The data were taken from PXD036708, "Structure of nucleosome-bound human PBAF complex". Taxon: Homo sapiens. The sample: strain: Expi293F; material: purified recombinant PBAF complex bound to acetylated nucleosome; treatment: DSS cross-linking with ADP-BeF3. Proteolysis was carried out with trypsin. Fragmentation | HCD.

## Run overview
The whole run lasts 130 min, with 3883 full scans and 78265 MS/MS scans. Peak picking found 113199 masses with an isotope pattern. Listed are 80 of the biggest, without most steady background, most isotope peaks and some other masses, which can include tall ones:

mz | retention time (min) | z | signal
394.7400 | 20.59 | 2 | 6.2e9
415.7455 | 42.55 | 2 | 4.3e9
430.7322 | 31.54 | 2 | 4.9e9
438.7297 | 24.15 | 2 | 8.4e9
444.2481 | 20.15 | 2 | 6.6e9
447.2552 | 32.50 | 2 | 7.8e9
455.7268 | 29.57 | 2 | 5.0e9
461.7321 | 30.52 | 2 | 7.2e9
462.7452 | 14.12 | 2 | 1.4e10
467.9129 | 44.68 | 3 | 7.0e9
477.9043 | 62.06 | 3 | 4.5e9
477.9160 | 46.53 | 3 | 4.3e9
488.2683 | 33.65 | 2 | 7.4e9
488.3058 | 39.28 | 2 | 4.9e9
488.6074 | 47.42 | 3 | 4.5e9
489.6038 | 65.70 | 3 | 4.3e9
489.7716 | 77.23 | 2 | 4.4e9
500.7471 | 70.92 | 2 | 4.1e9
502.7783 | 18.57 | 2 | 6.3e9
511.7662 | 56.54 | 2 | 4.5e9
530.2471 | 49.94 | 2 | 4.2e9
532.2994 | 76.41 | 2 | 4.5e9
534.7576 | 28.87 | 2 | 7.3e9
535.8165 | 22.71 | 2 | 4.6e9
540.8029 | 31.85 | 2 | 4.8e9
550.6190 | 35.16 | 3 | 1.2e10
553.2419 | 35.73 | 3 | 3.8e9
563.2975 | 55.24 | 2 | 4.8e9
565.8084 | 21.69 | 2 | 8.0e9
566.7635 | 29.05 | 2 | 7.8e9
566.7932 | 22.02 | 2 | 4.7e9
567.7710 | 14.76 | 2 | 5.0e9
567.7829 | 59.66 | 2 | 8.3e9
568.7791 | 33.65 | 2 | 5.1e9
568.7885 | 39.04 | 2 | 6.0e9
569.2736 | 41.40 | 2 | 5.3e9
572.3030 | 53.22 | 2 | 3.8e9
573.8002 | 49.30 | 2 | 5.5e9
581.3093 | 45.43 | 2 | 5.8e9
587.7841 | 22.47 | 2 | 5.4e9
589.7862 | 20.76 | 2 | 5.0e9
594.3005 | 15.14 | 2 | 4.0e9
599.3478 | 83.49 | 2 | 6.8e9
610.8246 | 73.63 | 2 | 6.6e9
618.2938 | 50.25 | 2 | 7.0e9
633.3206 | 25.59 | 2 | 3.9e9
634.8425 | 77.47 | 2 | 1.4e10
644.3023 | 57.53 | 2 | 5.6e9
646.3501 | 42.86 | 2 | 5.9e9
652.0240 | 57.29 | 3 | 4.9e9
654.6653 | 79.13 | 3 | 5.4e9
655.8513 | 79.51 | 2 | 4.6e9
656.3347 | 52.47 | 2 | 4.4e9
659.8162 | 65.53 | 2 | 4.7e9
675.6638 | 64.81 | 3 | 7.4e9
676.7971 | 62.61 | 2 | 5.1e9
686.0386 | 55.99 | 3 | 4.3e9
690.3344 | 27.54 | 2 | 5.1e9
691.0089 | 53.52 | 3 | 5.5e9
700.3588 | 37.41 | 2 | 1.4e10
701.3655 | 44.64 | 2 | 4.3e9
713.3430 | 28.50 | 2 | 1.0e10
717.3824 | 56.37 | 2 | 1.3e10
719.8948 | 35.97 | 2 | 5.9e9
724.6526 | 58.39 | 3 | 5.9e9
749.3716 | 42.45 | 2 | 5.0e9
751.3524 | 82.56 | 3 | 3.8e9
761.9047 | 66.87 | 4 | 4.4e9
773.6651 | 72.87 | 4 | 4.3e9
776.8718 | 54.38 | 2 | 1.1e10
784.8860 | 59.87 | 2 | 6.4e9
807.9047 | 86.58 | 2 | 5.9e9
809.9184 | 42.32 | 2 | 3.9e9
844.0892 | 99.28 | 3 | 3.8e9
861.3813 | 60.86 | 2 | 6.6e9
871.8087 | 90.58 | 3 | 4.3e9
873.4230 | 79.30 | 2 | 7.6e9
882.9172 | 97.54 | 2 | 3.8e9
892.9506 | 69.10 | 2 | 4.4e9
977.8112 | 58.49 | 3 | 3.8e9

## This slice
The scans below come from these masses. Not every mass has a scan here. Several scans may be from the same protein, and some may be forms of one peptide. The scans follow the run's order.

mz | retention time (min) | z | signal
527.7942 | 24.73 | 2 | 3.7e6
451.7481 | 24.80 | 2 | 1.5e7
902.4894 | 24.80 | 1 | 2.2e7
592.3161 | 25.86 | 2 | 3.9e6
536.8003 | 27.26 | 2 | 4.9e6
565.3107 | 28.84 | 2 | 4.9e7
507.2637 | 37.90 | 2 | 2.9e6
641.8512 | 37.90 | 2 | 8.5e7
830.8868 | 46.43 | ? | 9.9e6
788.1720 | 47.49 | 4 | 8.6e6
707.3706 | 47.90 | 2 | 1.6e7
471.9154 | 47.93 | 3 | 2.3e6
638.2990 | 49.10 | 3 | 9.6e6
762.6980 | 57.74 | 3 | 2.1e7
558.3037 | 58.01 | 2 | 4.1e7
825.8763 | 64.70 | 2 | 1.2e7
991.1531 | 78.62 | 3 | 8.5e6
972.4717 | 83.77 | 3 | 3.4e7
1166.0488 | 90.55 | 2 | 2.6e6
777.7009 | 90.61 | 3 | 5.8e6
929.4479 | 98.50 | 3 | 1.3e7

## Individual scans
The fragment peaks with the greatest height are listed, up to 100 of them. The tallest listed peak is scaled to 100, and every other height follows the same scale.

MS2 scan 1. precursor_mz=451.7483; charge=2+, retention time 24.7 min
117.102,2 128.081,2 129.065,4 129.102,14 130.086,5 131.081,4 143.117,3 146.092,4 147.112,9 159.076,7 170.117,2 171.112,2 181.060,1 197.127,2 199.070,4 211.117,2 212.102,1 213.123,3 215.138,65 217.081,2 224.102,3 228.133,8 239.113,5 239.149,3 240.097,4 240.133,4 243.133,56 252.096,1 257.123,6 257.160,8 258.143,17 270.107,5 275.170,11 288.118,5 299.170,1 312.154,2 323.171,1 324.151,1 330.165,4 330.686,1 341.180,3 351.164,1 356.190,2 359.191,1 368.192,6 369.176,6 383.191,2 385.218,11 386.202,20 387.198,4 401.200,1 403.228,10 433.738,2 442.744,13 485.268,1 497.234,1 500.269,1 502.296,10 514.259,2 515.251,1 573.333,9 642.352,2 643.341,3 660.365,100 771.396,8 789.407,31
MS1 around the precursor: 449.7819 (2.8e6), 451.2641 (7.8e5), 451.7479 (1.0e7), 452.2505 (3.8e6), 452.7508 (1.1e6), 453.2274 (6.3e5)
Assigned peaks:
  147.11 y1
  275.17 y2
  403.23 y3
  502.30 y4
  573.33 y5
  660.37 y6
  330.69 y6^2
  789.41 y7
  243.13 b2
  330.17 b3
  401.20 b4
  500.27 b5
  129.10 y1-18
  130.09 y1-17
  257.16 y2-18
  258.14 y2-17
  385.22 y3-18
  386.20 y3-17
  485.27 y4-17
  642.35 y6-18
  643.34 y6-17
  771.40 y7-18
  312.15 b3-18
  383.19 b4-18
  215.14 a2
  442.74 precursor-18^2
  131.08 int(SA-28)
  143.12 int(AV-28)
  159.08 int(SA)
  171.11 int(AV)
  199.07 int(ES-18)
  217.08 int(ES)
  228.13 int(VQ)
  257.12 int(QQ)
  270.11 int(ESA-18)
  288.12 int(ESA)
  299.17 int(AVQ)
  356.19 int(VQQ)
Best candidate: IESAVQQK
Match probability: 0.99

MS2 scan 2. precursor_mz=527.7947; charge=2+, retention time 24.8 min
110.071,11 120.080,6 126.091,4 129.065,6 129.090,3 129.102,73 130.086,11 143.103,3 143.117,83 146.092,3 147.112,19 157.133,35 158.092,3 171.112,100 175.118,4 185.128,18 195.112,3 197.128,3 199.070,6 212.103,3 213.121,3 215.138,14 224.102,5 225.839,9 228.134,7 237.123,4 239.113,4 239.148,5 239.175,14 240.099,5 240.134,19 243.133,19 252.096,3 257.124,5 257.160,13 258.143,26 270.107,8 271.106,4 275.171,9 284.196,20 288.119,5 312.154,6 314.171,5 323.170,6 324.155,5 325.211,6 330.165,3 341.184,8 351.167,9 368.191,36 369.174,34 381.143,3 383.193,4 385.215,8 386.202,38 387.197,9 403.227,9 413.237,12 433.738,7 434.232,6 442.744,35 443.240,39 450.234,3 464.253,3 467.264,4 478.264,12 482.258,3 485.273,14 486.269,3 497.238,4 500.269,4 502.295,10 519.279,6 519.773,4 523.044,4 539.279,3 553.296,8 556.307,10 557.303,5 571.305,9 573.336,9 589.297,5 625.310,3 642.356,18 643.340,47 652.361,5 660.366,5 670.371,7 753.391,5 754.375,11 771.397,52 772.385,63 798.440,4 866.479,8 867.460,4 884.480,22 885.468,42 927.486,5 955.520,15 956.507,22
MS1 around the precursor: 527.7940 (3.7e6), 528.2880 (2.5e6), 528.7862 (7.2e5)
Assigned peaks: no ion series assigned
Best candidate: no confident match

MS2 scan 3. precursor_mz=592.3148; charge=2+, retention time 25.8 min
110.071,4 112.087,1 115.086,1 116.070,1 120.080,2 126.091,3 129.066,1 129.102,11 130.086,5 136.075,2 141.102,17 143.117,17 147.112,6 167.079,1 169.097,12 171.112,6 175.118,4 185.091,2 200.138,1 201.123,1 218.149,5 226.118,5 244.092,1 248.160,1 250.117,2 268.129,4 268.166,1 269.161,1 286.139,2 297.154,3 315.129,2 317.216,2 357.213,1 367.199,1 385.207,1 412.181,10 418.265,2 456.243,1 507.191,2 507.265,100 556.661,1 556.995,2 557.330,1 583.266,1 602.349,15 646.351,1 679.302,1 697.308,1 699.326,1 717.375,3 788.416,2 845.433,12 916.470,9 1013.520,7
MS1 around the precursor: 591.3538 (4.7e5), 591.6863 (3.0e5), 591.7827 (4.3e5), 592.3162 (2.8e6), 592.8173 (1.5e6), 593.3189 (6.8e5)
Assigned peaks:
  147.11 y1
  218.15 y2
  317.22 y3
  418.27 y4
  602.35 y6
  717.38 y7
  788.42 y8
  845.43 y9
  916.47 y10
  1013.52 y11
  507.27 y11^2
  171.11 b2
  268.17 b3
  129.10 y1-18
  130.09 y1-17
  200.14 y2-18
  201.12 y2-17
  143.12 a2
  129.07 int(AG)
  141.10 int(PA-28)
  169.10 int(PA)
  185.09 int(PS)
  226.12 int(PAG)
  244.09 int(GAD)
  268.13 int(PST-18)
  286.14 int(PST)
  297.15 int(PAGA)
  315.13 int(AGAD)
  385.21 int(PSTV)
  412.18 int(PAGAD)
  456.24 int(PSTVA)
Best candidate: AVPAGADPSTVAK
Match probability: 0.99

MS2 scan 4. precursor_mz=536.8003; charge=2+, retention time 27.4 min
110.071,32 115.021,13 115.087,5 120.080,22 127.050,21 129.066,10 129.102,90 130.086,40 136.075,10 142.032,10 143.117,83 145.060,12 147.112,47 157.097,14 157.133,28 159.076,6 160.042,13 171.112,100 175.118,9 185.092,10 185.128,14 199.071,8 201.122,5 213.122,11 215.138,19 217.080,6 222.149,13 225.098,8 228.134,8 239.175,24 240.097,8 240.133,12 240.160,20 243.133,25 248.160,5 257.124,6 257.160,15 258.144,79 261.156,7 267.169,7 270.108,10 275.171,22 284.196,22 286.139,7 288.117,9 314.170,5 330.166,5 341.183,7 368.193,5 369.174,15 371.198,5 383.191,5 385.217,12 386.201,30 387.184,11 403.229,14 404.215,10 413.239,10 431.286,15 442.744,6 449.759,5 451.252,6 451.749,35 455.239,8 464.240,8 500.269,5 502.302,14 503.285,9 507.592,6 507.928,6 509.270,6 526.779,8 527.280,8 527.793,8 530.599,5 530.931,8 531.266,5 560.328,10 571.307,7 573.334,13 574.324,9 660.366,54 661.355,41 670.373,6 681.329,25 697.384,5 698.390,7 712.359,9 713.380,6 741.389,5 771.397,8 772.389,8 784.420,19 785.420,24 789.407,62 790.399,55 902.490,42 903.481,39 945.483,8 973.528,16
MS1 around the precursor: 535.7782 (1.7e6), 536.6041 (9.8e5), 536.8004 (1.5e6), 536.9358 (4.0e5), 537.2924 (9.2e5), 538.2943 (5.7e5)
Against scan 1, the neutral mass is about 170.10 Da heavier. The peaks in common include scan 1's y1, y2, y3, y4, y5, y6 and y7. Shifted by that mass: scan 1's b2 to 413.24 (b4 here), b3 to 500.27 (b5 here), b4 to 571.31 (b6 here), b5 to 670.37 (b7 here).
Assigned peaks:
  147.11 y1
  275.17 y2
  403.23 y3
  502.30 y4
  573.33 y5
  660.37 y6
  789.41 y7
  902.49 y8
  451.75 y8^2
  973.53 y9
  171.11 b2
  284.20 b3
  413.24 b4
  500.27 b5
  571.31 b6
  670.37 b7
  129.10 y1-18
  130.09 y1-17
  257.16 y2-18
  258.14 y2-17
  385.22 y3-18
  386.20 y3-17
  771.40 y7-18
  442.74 y8-18^2
  143.12 a2
  527.79 precursor-18^2
  157.13 int(AI-28)
  159.08 int(SA)
  185.13 int(AI)
  199.07 int(ES-18)
  215.14 int(IE-28)
  217.08 int(ES)
  228.13 int(VQ)
  243.13 int(IE)
  257.12 int(QQ)
  270.11 int(ESA-18)
  288.12 int(ESA)
  314.17 int(AIE)
  330.17 int(IES)
  387.18 int(ESAV)
Best candidate: VAIESAVQQK
Match probability: 0.99

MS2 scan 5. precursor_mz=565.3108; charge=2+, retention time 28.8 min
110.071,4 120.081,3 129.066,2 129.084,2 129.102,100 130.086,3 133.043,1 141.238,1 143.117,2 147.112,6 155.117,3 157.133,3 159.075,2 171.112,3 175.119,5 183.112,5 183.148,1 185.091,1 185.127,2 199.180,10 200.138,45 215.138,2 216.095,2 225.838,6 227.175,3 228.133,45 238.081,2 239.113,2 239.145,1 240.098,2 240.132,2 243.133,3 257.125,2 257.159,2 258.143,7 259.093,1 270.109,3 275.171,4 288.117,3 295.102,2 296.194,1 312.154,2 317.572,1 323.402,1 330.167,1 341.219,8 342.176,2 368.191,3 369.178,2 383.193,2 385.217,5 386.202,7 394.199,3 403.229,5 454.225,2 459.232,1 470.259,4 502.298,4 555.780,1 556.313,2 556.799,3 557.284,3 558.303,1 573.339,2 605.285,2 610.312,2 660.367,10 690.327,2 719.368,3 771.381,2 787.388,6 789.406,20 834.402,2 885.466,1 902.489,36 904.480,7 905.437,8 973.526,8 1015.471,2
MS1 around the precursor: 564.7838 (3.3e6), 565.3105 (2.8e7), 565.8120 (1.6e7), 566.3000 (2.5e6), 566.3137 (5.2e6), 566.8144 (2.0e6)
Compared with scan 4, the neutral mass is about 57.02 Da heavier. Shared peaks include scan 4's y2, y3, y4, y5, y6, y7, y8 and y9. Moved by the same mass: that scan's b2 to 228.13, b3 to 341.22, b4 to 470.26, b5 to 557.28.
Assigned peaks:
  147.11 y1
  275.17 y2
  403.23 y3
  502.30 y4
  573.34 y5
  660.37 y6
  789.41 y7
  902.49 y8
  973.53 y9
  228.13 b2
  341.22 b3
  470.26 b4
  557.28 b5
  130.09 y1-17
  257.16 y2-18
  258.14 y2-17
  385.22 y3-18
  386.20 y3-17
  885.47 y8-17
  610.31 b6-18
  129.10 a1
  200.14 a2
  556.31 precursor-18^2
  556.80 precursor-17^2
  143.12 int(AV-28)
  157.13 int(AI-28)
  159.08 int(SA)
  171.11 int(AV)
  185.13 int(AI)
  215.14 int(IE-28)
  243.13 int(IE)
  257.13 int(QQ)
  270.11 int(ESA-18)
  288.12 int(ESA)
  312.15 int(IES-18)
  330.17 int(IES)
Best candidate: (+57.02)-VAIESAVQQK
Match probability: 0.85
Alternative assignments: other 0.15

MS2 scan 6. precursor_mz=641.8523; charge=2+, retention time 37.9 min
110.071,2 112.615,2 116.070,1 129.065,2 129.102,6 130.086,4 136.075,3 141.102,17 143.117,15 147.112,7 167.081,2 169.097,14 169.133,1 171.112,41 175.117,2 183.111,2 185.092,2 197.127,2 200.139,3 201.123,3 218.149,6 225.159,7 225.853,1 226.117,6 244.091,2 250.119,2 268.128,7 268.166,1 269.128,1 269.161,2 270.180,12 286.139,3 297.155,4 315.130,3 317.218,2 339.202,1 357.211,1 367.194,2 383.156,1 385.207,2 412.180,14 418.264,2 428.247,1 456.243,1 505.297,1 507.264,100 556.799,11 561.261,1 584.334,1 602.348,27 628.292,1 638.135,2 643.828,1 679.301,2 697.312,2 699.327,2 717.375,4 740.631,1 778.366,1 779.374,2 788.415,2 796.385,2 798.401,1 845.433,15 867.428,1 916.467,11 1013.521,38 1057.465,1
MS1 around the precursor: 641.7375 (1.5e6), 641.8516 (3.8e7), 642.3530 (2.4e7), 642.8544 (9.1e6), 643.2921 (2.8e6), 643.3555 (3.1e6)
Against scan 3, the neutral mass is about 99.08 Da heavier. Recurring here: that scan's y4, y6, y7, y8, y9, y10, y11 and y11^2. Moved by the same mass: that scan's b2 to 270.18 (b3 here).
Assigned peaks:
  147.11 y1
  218.15 y2
  317.22 y3
  418.26 y4
  505.30 y5
  602.35 y6
  717.38 y7
  788.42 y8
  845.43 y9
  916.47 y10
  1013.52 y11
  507.26 y11^2
  556.80 y12^2
  171.11 b2
  270.18 b3
  129.10 y1-18
  130.09 y1-17
  200.14 y2-18
  201.12 y2-17
  584.33 y6-18
  143.12 a2
  129.07 int(AG)
  141.10 int(PA-28)
  167.08 int(PS-18)
  169.10 int(PA)
  169.13 int(VP-28)
  185.09 int(PS)
  197.13 int(VP)
  226.12 int(PAG)
  244.09 int(GAD)
  268.13 int(PST-18)
  268.17 int(AVP)
  286.14 int(PST)
  297.16 int(PAGA)
  315.13 int(AGAD)
  339.20 int(AVPA)
  385.21 int(PSTV)
  412.18 int(PAGAD)
  456.24 int(PSTVA)
Best candidate: VAVPAGADPSTVAK
Match probability: 0.99

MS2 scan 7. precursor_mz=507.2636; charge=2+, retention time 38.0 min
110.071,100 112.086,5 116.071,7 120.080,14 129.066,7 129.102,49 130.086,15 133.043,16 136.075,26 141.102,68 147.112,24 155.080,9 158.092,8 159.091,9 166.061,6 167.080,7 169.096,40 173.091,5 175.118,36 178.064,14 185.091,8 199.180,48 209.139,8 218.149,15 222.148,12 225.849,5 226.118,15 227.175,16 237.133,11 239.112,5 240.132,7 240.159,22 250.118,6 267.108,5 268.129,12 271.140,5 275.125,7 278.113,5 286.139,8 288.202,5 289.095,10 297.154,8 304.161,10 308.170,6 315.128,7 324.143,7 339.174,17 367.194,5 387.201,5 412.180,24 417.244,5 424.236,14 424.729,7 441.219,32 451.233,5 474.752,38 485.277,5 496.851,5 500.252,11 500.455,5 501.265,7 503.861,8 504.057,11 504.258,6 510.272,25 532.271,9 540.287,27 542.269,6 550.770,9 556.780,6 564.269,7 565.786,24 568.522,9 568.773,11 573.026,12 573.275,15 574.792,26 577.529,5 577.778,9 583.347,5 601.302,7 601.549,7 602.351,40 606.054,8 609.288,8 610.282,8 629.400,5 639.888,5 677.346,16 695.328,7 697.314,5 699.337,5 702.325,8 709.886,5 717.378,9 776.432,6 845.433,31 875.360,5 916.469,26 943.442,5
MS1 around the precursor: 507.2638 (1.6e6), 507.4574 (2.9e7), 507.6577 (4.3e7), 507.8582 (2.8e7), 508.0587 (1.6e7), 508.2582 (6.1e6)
Relative to scan 3, this peptide measures about 170.10 Da lighter. Shared peaks include that scan's y1, y2, y6, y7, y9 and y10.
Assigned peaks:
  147.11 y1
  218.15 y2
  602.35 y6
  717.38 y7
  845.43 y9
  916.47 y10
  169.10 b2
  226.12 b3
  297.15 b4
  412.18 b5
  697.31 b8
  129.10 y1-18
  130.09 y1-17
  141.10 a2
  268.13 int(PST-18)
  286.14 int(PST)
  315.13 int(AGAD)
Best candidate: PAGADPSTVAK
Match probability: 0.99

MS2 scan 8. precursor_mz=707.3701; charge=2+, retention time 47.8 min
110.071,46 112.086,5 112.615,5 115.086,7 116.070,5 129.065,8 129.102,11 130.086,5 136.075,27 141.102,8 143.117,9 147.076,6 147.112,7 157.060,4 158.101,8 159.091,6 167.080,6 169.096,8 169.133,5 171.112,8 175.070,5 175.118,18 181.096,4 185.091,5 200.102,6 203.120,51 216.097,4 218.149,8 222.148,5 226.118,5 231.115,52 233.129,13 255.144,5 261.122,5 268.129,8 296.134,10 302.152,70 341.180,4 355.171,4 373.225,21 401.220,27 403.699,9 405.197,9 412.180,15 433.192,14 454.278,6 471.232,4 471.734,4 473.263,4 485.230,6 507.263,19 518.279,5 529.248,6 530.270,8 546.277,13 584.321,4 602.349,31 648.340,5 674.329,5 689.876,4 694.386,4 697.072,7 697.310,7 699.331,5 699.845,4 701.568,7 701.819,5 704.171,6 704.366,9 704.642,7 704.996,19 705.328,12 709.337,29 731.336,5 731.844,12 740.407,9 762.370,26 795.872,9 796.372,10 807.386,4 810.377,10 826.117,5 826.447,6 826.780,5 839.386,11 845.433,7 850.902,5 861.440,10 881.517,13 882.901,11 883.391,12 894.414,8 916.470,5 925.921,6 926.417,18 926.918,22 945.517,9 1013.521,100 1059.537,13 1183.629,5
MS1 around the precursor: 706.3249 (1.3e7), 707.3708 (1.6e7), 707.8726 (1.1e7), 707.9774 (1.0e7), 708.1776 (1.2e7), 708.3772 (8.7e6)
Relative to scan 6, the neutral mass is about 131.04 Da heavier. Shared peaks include scan 6's y1, y2, y6, y9, y10, y11 and y11^2. Moved by the same mass: scan 6's b2 to 302.15 (b3 here), b3 to 401.22 (b4 here).
Assigned peaks:
  147.11 y1
  218.15 y2
  602.35 y6
  845.43 y9
  916.47 y10
  1013.52 y11
  507.26 y11^2
  1183.63 y13
  231.12 b2
  302.15 b3
  401.22 b4
  129.10 y1-18
  130.09 y1-17
  203.12 a2
  373.23 a4
  200.10 int(AGA)
  226.12 int(PAG)
  412.18 int(PAGAD)
Best candidate: MVAVPAGADPSTVAK
Match probability: 0.99

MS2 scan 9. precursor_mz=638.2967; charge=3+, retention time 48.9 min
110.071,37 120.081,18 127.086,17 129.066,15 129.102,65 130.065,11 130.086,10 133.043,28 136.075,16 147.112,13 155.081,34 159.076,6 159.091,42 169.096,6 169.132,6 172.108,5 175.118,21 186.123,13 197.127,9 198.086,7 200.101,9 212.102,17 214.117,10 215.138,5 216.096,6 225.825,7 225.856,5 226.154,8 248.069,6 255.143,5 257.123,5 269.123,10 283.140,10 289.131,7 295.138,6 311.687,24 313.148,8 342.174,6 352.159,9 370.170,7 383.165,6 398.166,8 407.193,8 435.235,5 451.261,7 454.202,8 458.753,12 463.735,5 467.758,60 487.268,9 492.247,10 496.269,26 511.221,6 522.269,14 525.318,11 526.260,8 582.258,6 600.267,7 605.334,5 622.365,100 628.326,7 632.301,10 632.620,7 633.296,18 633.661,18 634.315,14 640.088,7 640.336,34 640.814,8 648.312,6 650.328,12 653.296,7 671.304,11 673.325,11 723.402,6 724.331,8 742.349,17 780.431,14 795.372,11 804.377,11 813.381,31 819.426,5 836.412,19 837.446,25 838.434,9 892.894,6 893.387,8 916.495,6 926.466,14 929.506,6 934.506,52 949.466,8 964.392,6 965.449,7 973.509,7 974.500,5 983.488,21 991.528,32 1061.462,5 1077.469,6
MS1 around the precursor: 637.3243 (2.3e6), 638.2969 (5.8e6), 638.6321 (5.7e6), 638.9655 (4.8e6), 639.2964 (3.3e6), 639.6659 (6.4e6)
Assigned peaks:
  147.11 y1
  435.24 y3
  522.27 y4
  650.33 y5
  836.41 y6
  892.89 y14^2
  226.15 b2
  526.26 b5
  673.33 b6
  804.38 b7
  964.39 b8
  1077.47 b9
  129.10 y1-18
  130.09 y1-17
  633.30 y5-17
  632.30 precursor-18^3
  632.62 precursor-17^3
  120.08 immonium F
  133.04 immonium C(cam)
  159.09 immonium W
Best candidate: KPGQN(+0.98)FMC(+57.02)LWQSC(+57.02)KK
Match probability: 0.90
Alternative assignments: KPGQ(+0.98)NFMC(+57.02)LWQSC(+57.02)KK 0.10

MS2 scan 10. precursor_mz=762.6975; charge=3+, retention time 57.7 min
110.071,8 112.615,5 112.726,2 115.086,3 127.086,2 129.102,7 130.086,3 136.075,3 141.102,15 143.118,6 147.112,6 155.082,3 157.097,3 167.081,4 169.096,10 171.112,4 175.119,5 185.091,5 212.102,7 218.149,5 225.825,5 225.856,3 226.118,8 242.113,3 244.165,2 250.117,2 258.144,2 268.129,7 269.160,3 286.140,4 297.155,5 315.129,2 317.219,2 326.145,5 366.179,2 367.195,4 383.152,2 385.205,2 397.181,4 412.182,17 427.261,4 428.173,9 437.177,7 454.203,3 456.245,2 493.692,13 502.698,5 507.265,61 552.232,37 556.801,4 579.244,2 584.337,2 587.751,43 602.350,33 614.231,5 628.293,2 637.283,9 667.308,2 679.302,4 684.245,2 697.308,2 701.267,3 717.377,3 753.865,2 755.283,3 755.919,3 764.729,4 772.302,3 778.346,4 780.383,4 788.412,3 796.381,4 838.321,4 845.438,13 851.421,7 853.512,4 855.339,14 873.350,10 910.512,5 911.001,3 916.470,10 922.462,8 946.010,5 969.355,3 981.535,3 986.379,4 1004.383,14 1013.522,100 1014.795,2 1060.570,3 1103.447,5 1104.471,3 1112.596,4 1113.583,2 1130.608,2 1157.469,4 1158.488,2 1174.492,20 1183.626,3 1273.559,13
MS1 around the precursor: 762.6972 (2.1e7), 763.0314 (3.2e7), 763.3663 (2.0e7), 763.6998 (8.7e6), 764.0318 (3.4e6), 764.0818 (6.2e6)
Relative to scan 8, the neutral mass is about 872.35 Da heavier. Recurring here: that scan's y1, y2, y6, y9, y10, y11, y11^2 and y13. Moved by the same mass: scan 8's b2 to 1103.45 (b11 here), b3 to 1174.49 (b12 here), b4 to 1273.56 (b13 here).
Assigned peaks:
  147.11 y1
  218.15 y2
  317.22 y3
  602.35 y6
  717.38 y7
  788.41 y8
  845.44 y9
  916.47 y10
  1013.52 y11
  507.27 y11^2
  1112.60 y12
  556.80 y12^2
  1183.63 y13
  212.10 b2
  326.15 b3
  397.18 b4
  454.20 b5
  614.23 b6
  701.27 b7
  772.30 b8
  873.35 b9
  1004.38 b10
  1103.45 b11
  1174.49 b12
  1273.56 b13
  129.10 y1-18
  130.09 y1-17
  584.34 y6-18
  437.18 b5-17
  684.25 b7-17
  755.28 b8-17
  855.34 b9-18
  986.38 b10-18
  1157.47 b12-17
  141.10 int(PA-28)
  143.12 int(VA-28)
  157.10 int(PS-28)
  167.08 int(PS-18)
  169.10 int(PA)
  171.11 int(VA)
  185.09 int(PS)
  226.12 int(PAG)
  268.13 int(PST-18)
  286.14 int(PST)
  297.16 int(PAGA)
  315.13 int(AGAD)
  385.21 int(PSTV)
  412.18 int(PAGAD)
  456.25 int(PSTVA)
Best candidate: PNNAGC(+57.02)SATMVAVPAGADPSTVAK
Match probability: 0.99

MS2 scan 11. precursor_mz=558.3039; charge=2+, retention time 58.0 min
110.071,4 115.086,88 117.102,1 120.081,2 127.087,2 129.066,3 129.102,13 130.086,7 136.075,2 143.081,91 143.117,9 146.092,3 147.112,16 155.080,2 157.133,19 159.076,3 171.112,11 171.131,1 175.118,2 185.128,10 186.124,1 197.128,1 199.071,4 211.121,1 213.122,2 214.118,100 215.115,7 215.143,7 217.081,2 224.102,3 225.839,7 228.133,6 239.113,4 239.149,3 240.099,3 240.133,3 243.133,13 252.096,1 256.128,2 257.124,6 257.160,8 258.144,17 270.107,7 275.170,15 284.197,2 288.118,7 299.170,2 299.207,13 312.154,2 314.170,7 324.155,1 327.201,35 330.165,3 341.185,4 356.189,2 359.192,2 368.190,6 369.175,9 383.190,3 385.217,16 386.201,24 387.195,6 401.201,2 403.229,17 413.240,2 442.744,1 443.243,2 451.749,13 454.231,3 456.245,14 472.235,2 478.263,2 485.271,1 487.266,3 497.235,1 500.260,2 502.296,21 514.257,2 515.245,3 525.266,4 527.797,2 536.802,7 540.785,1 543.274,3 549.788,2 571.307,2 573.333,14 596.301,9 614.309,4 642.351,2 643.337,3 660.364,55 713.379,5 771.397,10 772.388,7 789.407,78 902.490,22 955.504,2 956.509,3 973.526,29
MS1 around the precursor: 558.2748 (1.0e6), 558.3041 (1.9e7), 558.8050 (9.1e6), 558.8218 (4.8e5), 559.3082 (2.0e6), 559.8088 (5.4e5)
Relative to scan 5, this peptide measures about 14.01 Da lighter. Recurring here: scan 5's y2, y3, y4, y5, y6, y7, y8 and y9. Shifted by that mass: scan 5's b2 to 214.12, b3 to 327.20, b4 to 456.25, b5 to 543.27.
Assigned peaks:
  147.11 y1
  275.17 y2
  403.23 y3
  502.30 y4
  573.33 y5
  660.36 y6
  789.41 y7
  902.49 y8
  451.75 y8^2
  973.53 y9
  487.27 y9^2
  143.08 b1
  214.12 b2
  327.20 b3
  456.25 b4
  543.27 b5
  614.31 b6
  713.38 b7
  129.10 y1-18
  130.09 y1-17
  257.16 y2-18
  258.14 y2-17
  385.22 y3-18
  386.20 y3-17
  485.27 y4-17
  642.35 y6-18
  643.34 y6-17
  771.40 y7-18
  442.74 y8-18^2
  956.51 y9-17
  478.26 y9-18^2
  525.27 b5-18
  596.30 b6-18
  115.09 a1
  186.12 a2
  299.21 a3
  549.79 precursor-17^2
  143.12 int(AV-28)
  157.13 int(AI-28)
  159.08 int(SA)
  171.11 int(AV)
  185.13 int(AI)
  199.07 int(ES-18)
  217.08 int(ES)
  228.13 int(VQ)
  243.13 int(IE)
  257.12 int(QQ)
  270.11 int(ESA-18)
  288.12 int(ESA)
  299.17 int(AVQ)
  312.15 int(IES-18)
  314.17 int(AIE)
  330.17 int(IES)
  356.19 int(VQQ)
  401.20 int(AIES)
Best candidate: (+43.01)-VAIESAVQQK
Match probability: 0.90

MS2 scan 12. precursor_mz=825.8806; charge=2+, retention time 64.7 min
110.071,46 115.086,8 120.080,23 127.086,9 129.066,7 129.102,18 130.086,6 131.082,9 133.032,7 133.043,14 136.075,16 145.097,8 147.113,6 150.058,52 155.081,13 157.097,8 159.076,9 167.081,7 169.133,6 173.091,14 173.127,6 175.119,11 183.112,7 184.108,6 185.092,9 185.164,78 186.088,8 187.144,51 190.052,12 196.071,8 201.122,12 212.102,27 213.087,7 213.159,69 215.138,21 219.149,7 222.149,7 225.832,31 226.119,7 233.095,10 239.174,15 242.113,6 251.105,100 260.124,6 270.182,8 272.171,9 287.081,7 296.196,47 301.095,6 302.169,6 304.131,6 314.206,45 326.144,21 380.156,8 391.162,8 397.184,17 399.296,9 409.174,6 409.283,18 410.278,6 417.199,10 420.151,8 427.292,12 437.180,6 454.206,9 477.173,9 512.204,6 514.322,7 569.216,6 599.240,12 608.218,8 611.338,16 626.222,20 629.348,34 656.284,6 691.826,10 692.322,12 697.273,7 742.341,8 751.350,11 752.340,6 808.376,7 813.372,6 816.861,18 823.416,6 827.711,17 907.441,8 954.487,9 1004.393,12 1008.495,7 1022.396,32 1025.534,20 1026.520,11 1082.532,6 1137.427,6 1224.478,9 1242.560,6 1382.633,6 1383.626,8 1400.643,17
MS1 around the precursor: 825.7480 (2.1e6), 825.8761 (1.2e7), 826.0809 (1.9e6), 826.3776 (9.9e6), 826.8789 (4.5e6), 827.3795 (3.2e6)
Assigned peaks:
  150.06 y1
  251.11 y2
  409.17 y4
  626.22 y6
  1022.40 y10
  1137.43 y11
  213.16 b2
  314.21 b3
  427.29 b4
  514.32 b5
  629.35 b6
  954.49 b9
  1400.64 b14
  233.10 y2-18
  304.13 y3-18
  391.16 y4-18
  608.22 y6-18
  1004.39 y10-18
  296.20 b3-18
  409.28 b4-18
  611.34 b6-18
  823.42 b8-17
  1008.50 b10-17
  1382.63 b14-18
  1383.63 b14-17
  185.16 a2
  399.30 a4
  816.86 precursor-18^2
  129.07 int(AG)
  131.08 int(SA-28)
  145.10 int(AT-28)
  155.08 int(AT-18)
  159.08 int(SA)
  173.09 int(AT)
  173.13 int(VT-28)
  183.11 int(VT-18)
  184.11 int(PN-28)
  185.09 int(DP-28)
  186.09 int(NA)
  187.14 int(TI-28)
  201.12 int(VT)
  212.10 int(PN)
  213.09 int(DP)
  215.14 int(TI)
  242.11 int(SAT-18)
  260.12 int(SAT)
  302.17 int(TIS)
  326.14 int(PNN)
  397.18 int(PNNA)
  417.20 int(TISD)
  420.15 int(C(+57.02)SAT)
  454.21 int(PNNAG)
  133.04 immonium C(cam)
Best candidate: IVTISDPNNAGC(+57.02)SATM
Match probability: 0.90

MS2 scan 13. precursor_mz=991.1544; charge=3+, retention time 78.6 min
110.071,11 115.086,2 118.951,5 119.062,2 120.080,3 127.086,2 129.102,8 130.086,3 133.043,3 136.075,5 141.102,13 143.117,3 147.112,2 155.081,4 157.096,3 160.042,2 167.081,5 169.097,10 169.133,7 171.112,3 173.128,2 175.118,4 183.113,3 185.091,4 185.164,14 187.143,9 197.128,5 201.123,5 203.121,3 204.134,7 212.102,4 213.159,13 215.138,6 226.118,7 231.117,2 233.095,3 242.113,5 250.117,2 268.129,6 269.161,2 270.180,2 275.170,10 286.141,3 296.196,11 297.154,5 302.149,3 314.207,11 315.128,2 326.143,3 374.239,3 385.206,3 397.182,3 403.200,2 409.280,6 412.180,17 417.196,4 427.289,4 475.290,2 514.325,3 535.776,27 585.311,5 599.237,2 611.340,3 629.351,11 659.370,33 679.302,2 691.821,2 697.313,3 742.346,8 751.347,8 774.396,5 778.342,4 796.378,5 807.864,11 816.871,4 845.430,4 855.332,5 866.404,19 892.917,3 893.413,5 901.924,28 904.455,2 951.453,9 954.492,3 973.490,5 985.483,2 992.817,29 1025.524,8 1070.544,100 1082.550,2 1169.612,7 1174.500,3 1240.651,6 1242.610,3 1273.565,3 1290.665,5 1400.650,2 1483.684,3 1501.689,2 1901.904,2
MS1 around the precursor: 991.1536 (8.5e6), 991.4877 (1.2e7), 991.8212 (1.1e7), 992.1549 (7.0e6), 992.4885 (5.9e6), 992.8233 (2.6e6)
Assigned peaks: no ion series assigned
Best candidate: not identified

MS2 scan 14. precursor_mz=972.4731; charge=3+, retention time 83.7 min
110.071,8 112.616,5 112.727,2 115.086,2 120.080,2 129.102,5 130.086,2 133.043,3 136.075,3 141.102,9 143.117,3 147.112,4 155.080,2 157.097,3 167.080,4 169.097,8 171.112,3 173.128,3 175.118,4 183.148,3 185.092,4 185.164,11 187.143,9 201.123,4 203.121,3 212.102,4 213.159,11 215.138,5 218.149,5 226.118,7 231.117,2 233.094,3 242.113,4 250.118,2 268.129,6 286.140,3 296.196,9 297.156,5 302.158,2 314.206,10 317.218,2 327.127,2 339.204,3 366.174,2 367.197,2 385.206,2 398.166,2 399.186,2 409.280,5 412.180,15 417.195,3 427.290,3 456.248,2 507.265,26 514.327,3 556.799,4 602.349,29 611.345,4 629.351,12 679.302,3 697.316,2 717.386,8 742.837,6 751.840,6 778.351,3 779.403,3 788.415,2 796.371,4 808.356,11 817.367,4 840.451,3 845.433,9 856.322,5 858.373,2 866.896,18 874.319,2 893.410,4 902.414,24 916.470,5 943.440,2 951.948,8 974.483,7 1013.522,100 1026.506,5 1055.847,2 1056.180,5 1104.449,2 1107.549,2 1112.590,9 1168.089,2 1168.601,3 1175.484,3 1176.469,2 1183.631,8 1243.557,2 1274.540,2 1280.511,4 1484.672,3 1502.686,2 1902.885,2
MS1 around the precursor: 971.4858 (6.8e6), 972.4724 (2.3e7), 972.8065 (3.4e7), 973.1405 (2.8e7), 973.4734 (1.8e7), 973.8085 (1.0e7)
Against scan 10, the neutral mass is about 629.33 Da heavier. The peaks in common include scan 10's y8, y9, y10, y11, y11^2, y12, y12^2 and y13. Shifted by that mass: that scan's b4 to 1026.51 (b10 here), b6 to 1243.56 (b12 here), b9 to 1502.69 (b15 here), b13 to 1902.89 (b19 here).
Assigned peaks:
  147.11 y1
  218.15 y2
  317.22 y3
  602.35 y6
  788.42 y8
  845.43 y9
  916.47 y10
  1013.52 y11
  507.27 y11^2
  1112.59 y12
  556.80 y12^2
  1183.63 y13
  213.16 b2
  314.21 b3
  427.29 b4
  514.33 b5
  629.35 b6
  840.45 b8
  1026.51 b10
  1243.56 b12
  1502.69 b15
  1902.89 b19
  129.10 y1-18
  130.09 y1-17
  201.12 y2-17
  296.20 b3-18
  409.28 b4-18
  1484.67 b15-18
  185.16 a2
  141.10 int(PA-28)
  143.12 int(VA-28)
  157.10 int(PS-28)
  167.08 int(PS-18)
  169.10 int(PA)
  171.11 int(VA)
  185.09 int(PS)
  187.14 int(TI-28)
  203.12 int(MV-28)
  212.10 int(PN)
  215.14 int(TI)
  226.12 int(PAG)
  231.12 int(MV)
  233.09 int(TM)
  268.13 int(PST-18)
  286.14 int(PST)
  297.16 int(PAGA)
  327.13 int(DPN)
  339.20 int(AVPA)
  385.21 int(PSTV)
  398.17 int(PNN(+0.98)A)
  412.18 int(PAGAD)
  417.20 int(TISD)
  133.04 immonium C(cam)
Best candidate: IVTISDPNN(+0.98)AGC(+57.02)SATMVAVPAGADPSTVAK
Match probability: 0.75
Alternative assignments: IVTISDPN(+0.98)NAGC(+57.02)SATMVAVPAGADPSTVAK 0.20

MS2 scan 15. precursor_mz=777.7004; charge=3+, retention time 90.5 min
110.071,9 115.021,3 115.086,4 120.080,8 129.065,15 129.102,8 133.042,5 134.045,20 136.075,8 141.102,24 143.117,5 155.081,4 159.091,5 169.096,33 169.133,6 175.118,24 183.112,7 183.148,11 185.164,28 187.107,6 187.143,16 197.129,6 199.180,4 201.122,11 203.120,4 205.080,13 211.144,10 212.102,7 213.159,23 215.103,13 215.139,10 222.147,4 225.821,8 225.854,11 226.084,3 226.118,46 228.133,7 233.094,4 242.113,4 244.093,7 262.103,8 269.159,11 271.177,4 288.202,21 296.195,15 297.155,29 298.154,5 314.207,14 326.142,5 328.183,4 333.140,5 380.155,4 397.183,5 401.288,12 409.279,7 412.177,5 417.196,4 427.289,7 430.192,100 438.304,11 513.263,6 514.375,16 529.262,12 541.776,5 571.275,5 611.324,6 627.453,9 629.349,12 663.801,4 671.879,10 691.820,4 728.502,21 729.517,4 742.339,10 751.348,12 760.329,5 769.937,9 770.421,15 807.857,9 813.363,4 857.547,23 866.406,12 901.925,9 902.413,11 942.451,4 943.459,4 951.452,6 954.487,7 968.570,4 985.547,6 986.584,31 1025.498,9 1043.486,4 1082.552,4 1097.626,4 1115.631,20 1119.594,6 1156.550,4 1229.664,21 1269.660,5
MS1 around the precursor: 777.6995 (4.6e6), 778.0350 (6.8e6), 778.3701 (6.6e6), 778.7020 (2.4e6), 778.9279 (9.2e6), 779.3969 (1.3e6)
Against scan 12, the neutral mass is about 680.33 Da heavier. Shared peaks include that scan's b2, b3, b4, b6 and b9.
Assigned peaks:
  134.05 y1
  205.08 y2
  262.10 y3
  333.14 y4
  430.19 y5
  529.26 y6
  213.16 b2
  314.21 b3
  427.29 b4
  629.35 b6
  954.49 b9
  1082.55 b11
  244.09 y3-18
  412.18 y5-18
  296.20 b3-18
  409.28 b4-18
  185.16 a2
  226.12 int(PAG)
  297.16 int(PAGA)
  326.14 int(PNN)
  397.18 int(PNNA)
  417.20 int(TISD)
  133.04 immonium C(cam)
Best candidate: IVTISDPNNAGC(+57.02)SATMVAVPAGAD
Match probability: 0.99

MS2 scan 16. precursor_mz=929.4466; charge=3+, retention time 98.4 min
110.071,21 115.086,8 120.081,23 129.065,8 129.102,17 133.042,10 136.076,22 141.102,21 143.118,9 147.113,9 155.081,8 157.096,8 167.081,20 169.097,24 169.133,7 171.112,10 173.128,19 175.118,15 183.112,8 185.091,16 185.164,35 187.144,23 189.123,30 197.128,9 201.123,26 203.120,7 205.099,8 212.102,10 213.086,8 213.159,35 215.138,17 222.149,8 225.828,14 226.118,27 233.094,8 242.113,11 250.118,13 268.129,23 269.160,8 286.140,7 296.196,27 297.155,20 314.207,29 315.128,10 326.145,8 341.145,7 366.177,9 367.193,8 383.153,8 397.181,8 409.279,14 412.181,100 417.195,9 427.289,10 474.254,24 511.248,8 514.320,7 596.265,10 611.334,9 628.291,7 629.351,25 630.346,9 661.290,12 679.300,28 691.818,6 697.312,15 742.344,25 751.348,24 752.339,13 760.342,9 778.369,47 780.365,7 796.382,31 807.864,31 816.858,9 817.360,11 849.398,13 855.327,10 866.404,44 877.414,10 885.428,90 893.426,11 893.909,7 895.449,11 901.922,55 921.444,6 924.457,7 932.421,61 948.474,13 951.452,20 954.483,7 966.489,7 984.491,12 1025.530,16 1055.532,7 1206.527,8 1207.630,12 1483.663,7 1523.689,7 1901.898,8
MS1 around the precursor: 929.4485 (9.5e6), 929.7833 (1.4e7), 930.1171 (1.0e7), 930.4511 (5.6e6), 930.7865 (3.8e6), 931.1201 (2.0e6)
Against scan 15, this peptide measures about 455.24 Da heavier. The peaks in common include scan 15's b2, b3, b4, b6 and b9. Shifted by that mass: scan 15's y5 to 885.43 (y10 here), y6 to 984.49 (y11 here).
Assigned peaks:
  189.12 y2
  474.25 y5
  885.43 y10
  984.49 y11
  1055.53 y12
  213.16 b2
  314.21 b3
  427.29 b4
  514.32 b5
  629.35 b6
  954.48 b9
  1025.53 b10
  1901.90 b19
  171.11 y2-18
  966.49 y11-18
  296.20 b3-18
  409.28 b4-18
  611.33 b6-18
  1483.66 b15-18
  185.16 a2
  226.12 int(PAG)
  268.13 int(PST-18)
  286.14 int(PST)
  297.16 int(PAGA)
  315.13 int(AGAD)
  326.15 int(PNN)
  341.15 int(GADP)
  397.18 int(PNNA)
  412.18 int(PAGAD)
  417.20 int(TISD)
  133.04 immonium C(cam)
Best candidate: IVTISDPNNAGC(+57.02)SATMVAVPAGADPSTVA
Match probability: 0.90

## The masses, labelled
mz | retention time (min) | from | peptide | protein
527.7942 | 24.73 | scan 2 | no label | -
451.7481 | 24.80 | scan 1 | IESAVQQK | ARID2
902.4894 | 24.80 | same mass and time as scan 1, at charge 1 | IESAVQQK | ARID2
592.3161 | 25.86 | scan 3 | AVPAGADPSTVAK | ARID2
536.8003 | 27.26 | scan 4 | VAIESAVQQK | ARID2
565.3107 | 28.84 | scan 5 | (+57.02)-VAIESAVQQK | ARID2
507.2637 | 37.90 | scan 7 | PAGADPSTVAK | ARID2
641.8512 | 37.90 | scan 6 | VAVPAGADPSTVAK | ARID2
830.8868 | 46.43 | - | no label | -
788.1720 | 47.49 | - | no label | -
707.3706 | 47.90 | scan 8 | MVAVPAGADPSTVAK | ARID2
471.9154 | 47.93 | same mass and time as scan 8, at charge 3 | MVAVPAGADPSTVAK | ARID2
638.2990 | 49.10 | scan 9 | KPGQN(+0.98)FMC(+57.02)LWQSC(+57.02)KK (site uncertain) | ARID2
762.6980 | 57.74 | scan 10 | PNNAGC(+57.02)SATMVAVPAGADPSTVAK | ARID2
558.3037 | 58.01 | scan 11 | (+43.01)-VAIESAVQQK | ARID2
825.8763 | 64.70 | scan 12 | IVTISDPNNAGC(+57.02)SATM | ARID2
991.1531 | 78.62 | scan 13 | no label | -
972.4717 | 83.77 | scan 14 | IVTISDPNN(+0.98)AGC(+57.02)SATMVAVPAGADPSTVAK (site uncertain) | ARID2
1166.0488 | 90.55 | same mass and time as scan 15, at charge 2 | IVTISDPNNAGC(+57.02)SATMVAVPAGAD | ARID2
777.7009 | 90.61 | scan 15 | IVTISDPNNAGC(+57.02)SATMVAVPAGAD | ARID2
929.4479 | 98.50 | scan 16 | IVTISDPNNAGC(+57.02)SATMVAVPAGADPSTVA | ARID2

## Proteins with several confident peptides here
- Scans 1, 3, 4, 5, 6, 7, 8, 9, 10, 11, 12, 14, 15 and 16: 12 peptides of AT-rich interactive domain-containing protein 2 (ARID2, Q68CP9). These scans cover residues 1538-1577 and 1627-1641 of its 1835 residues.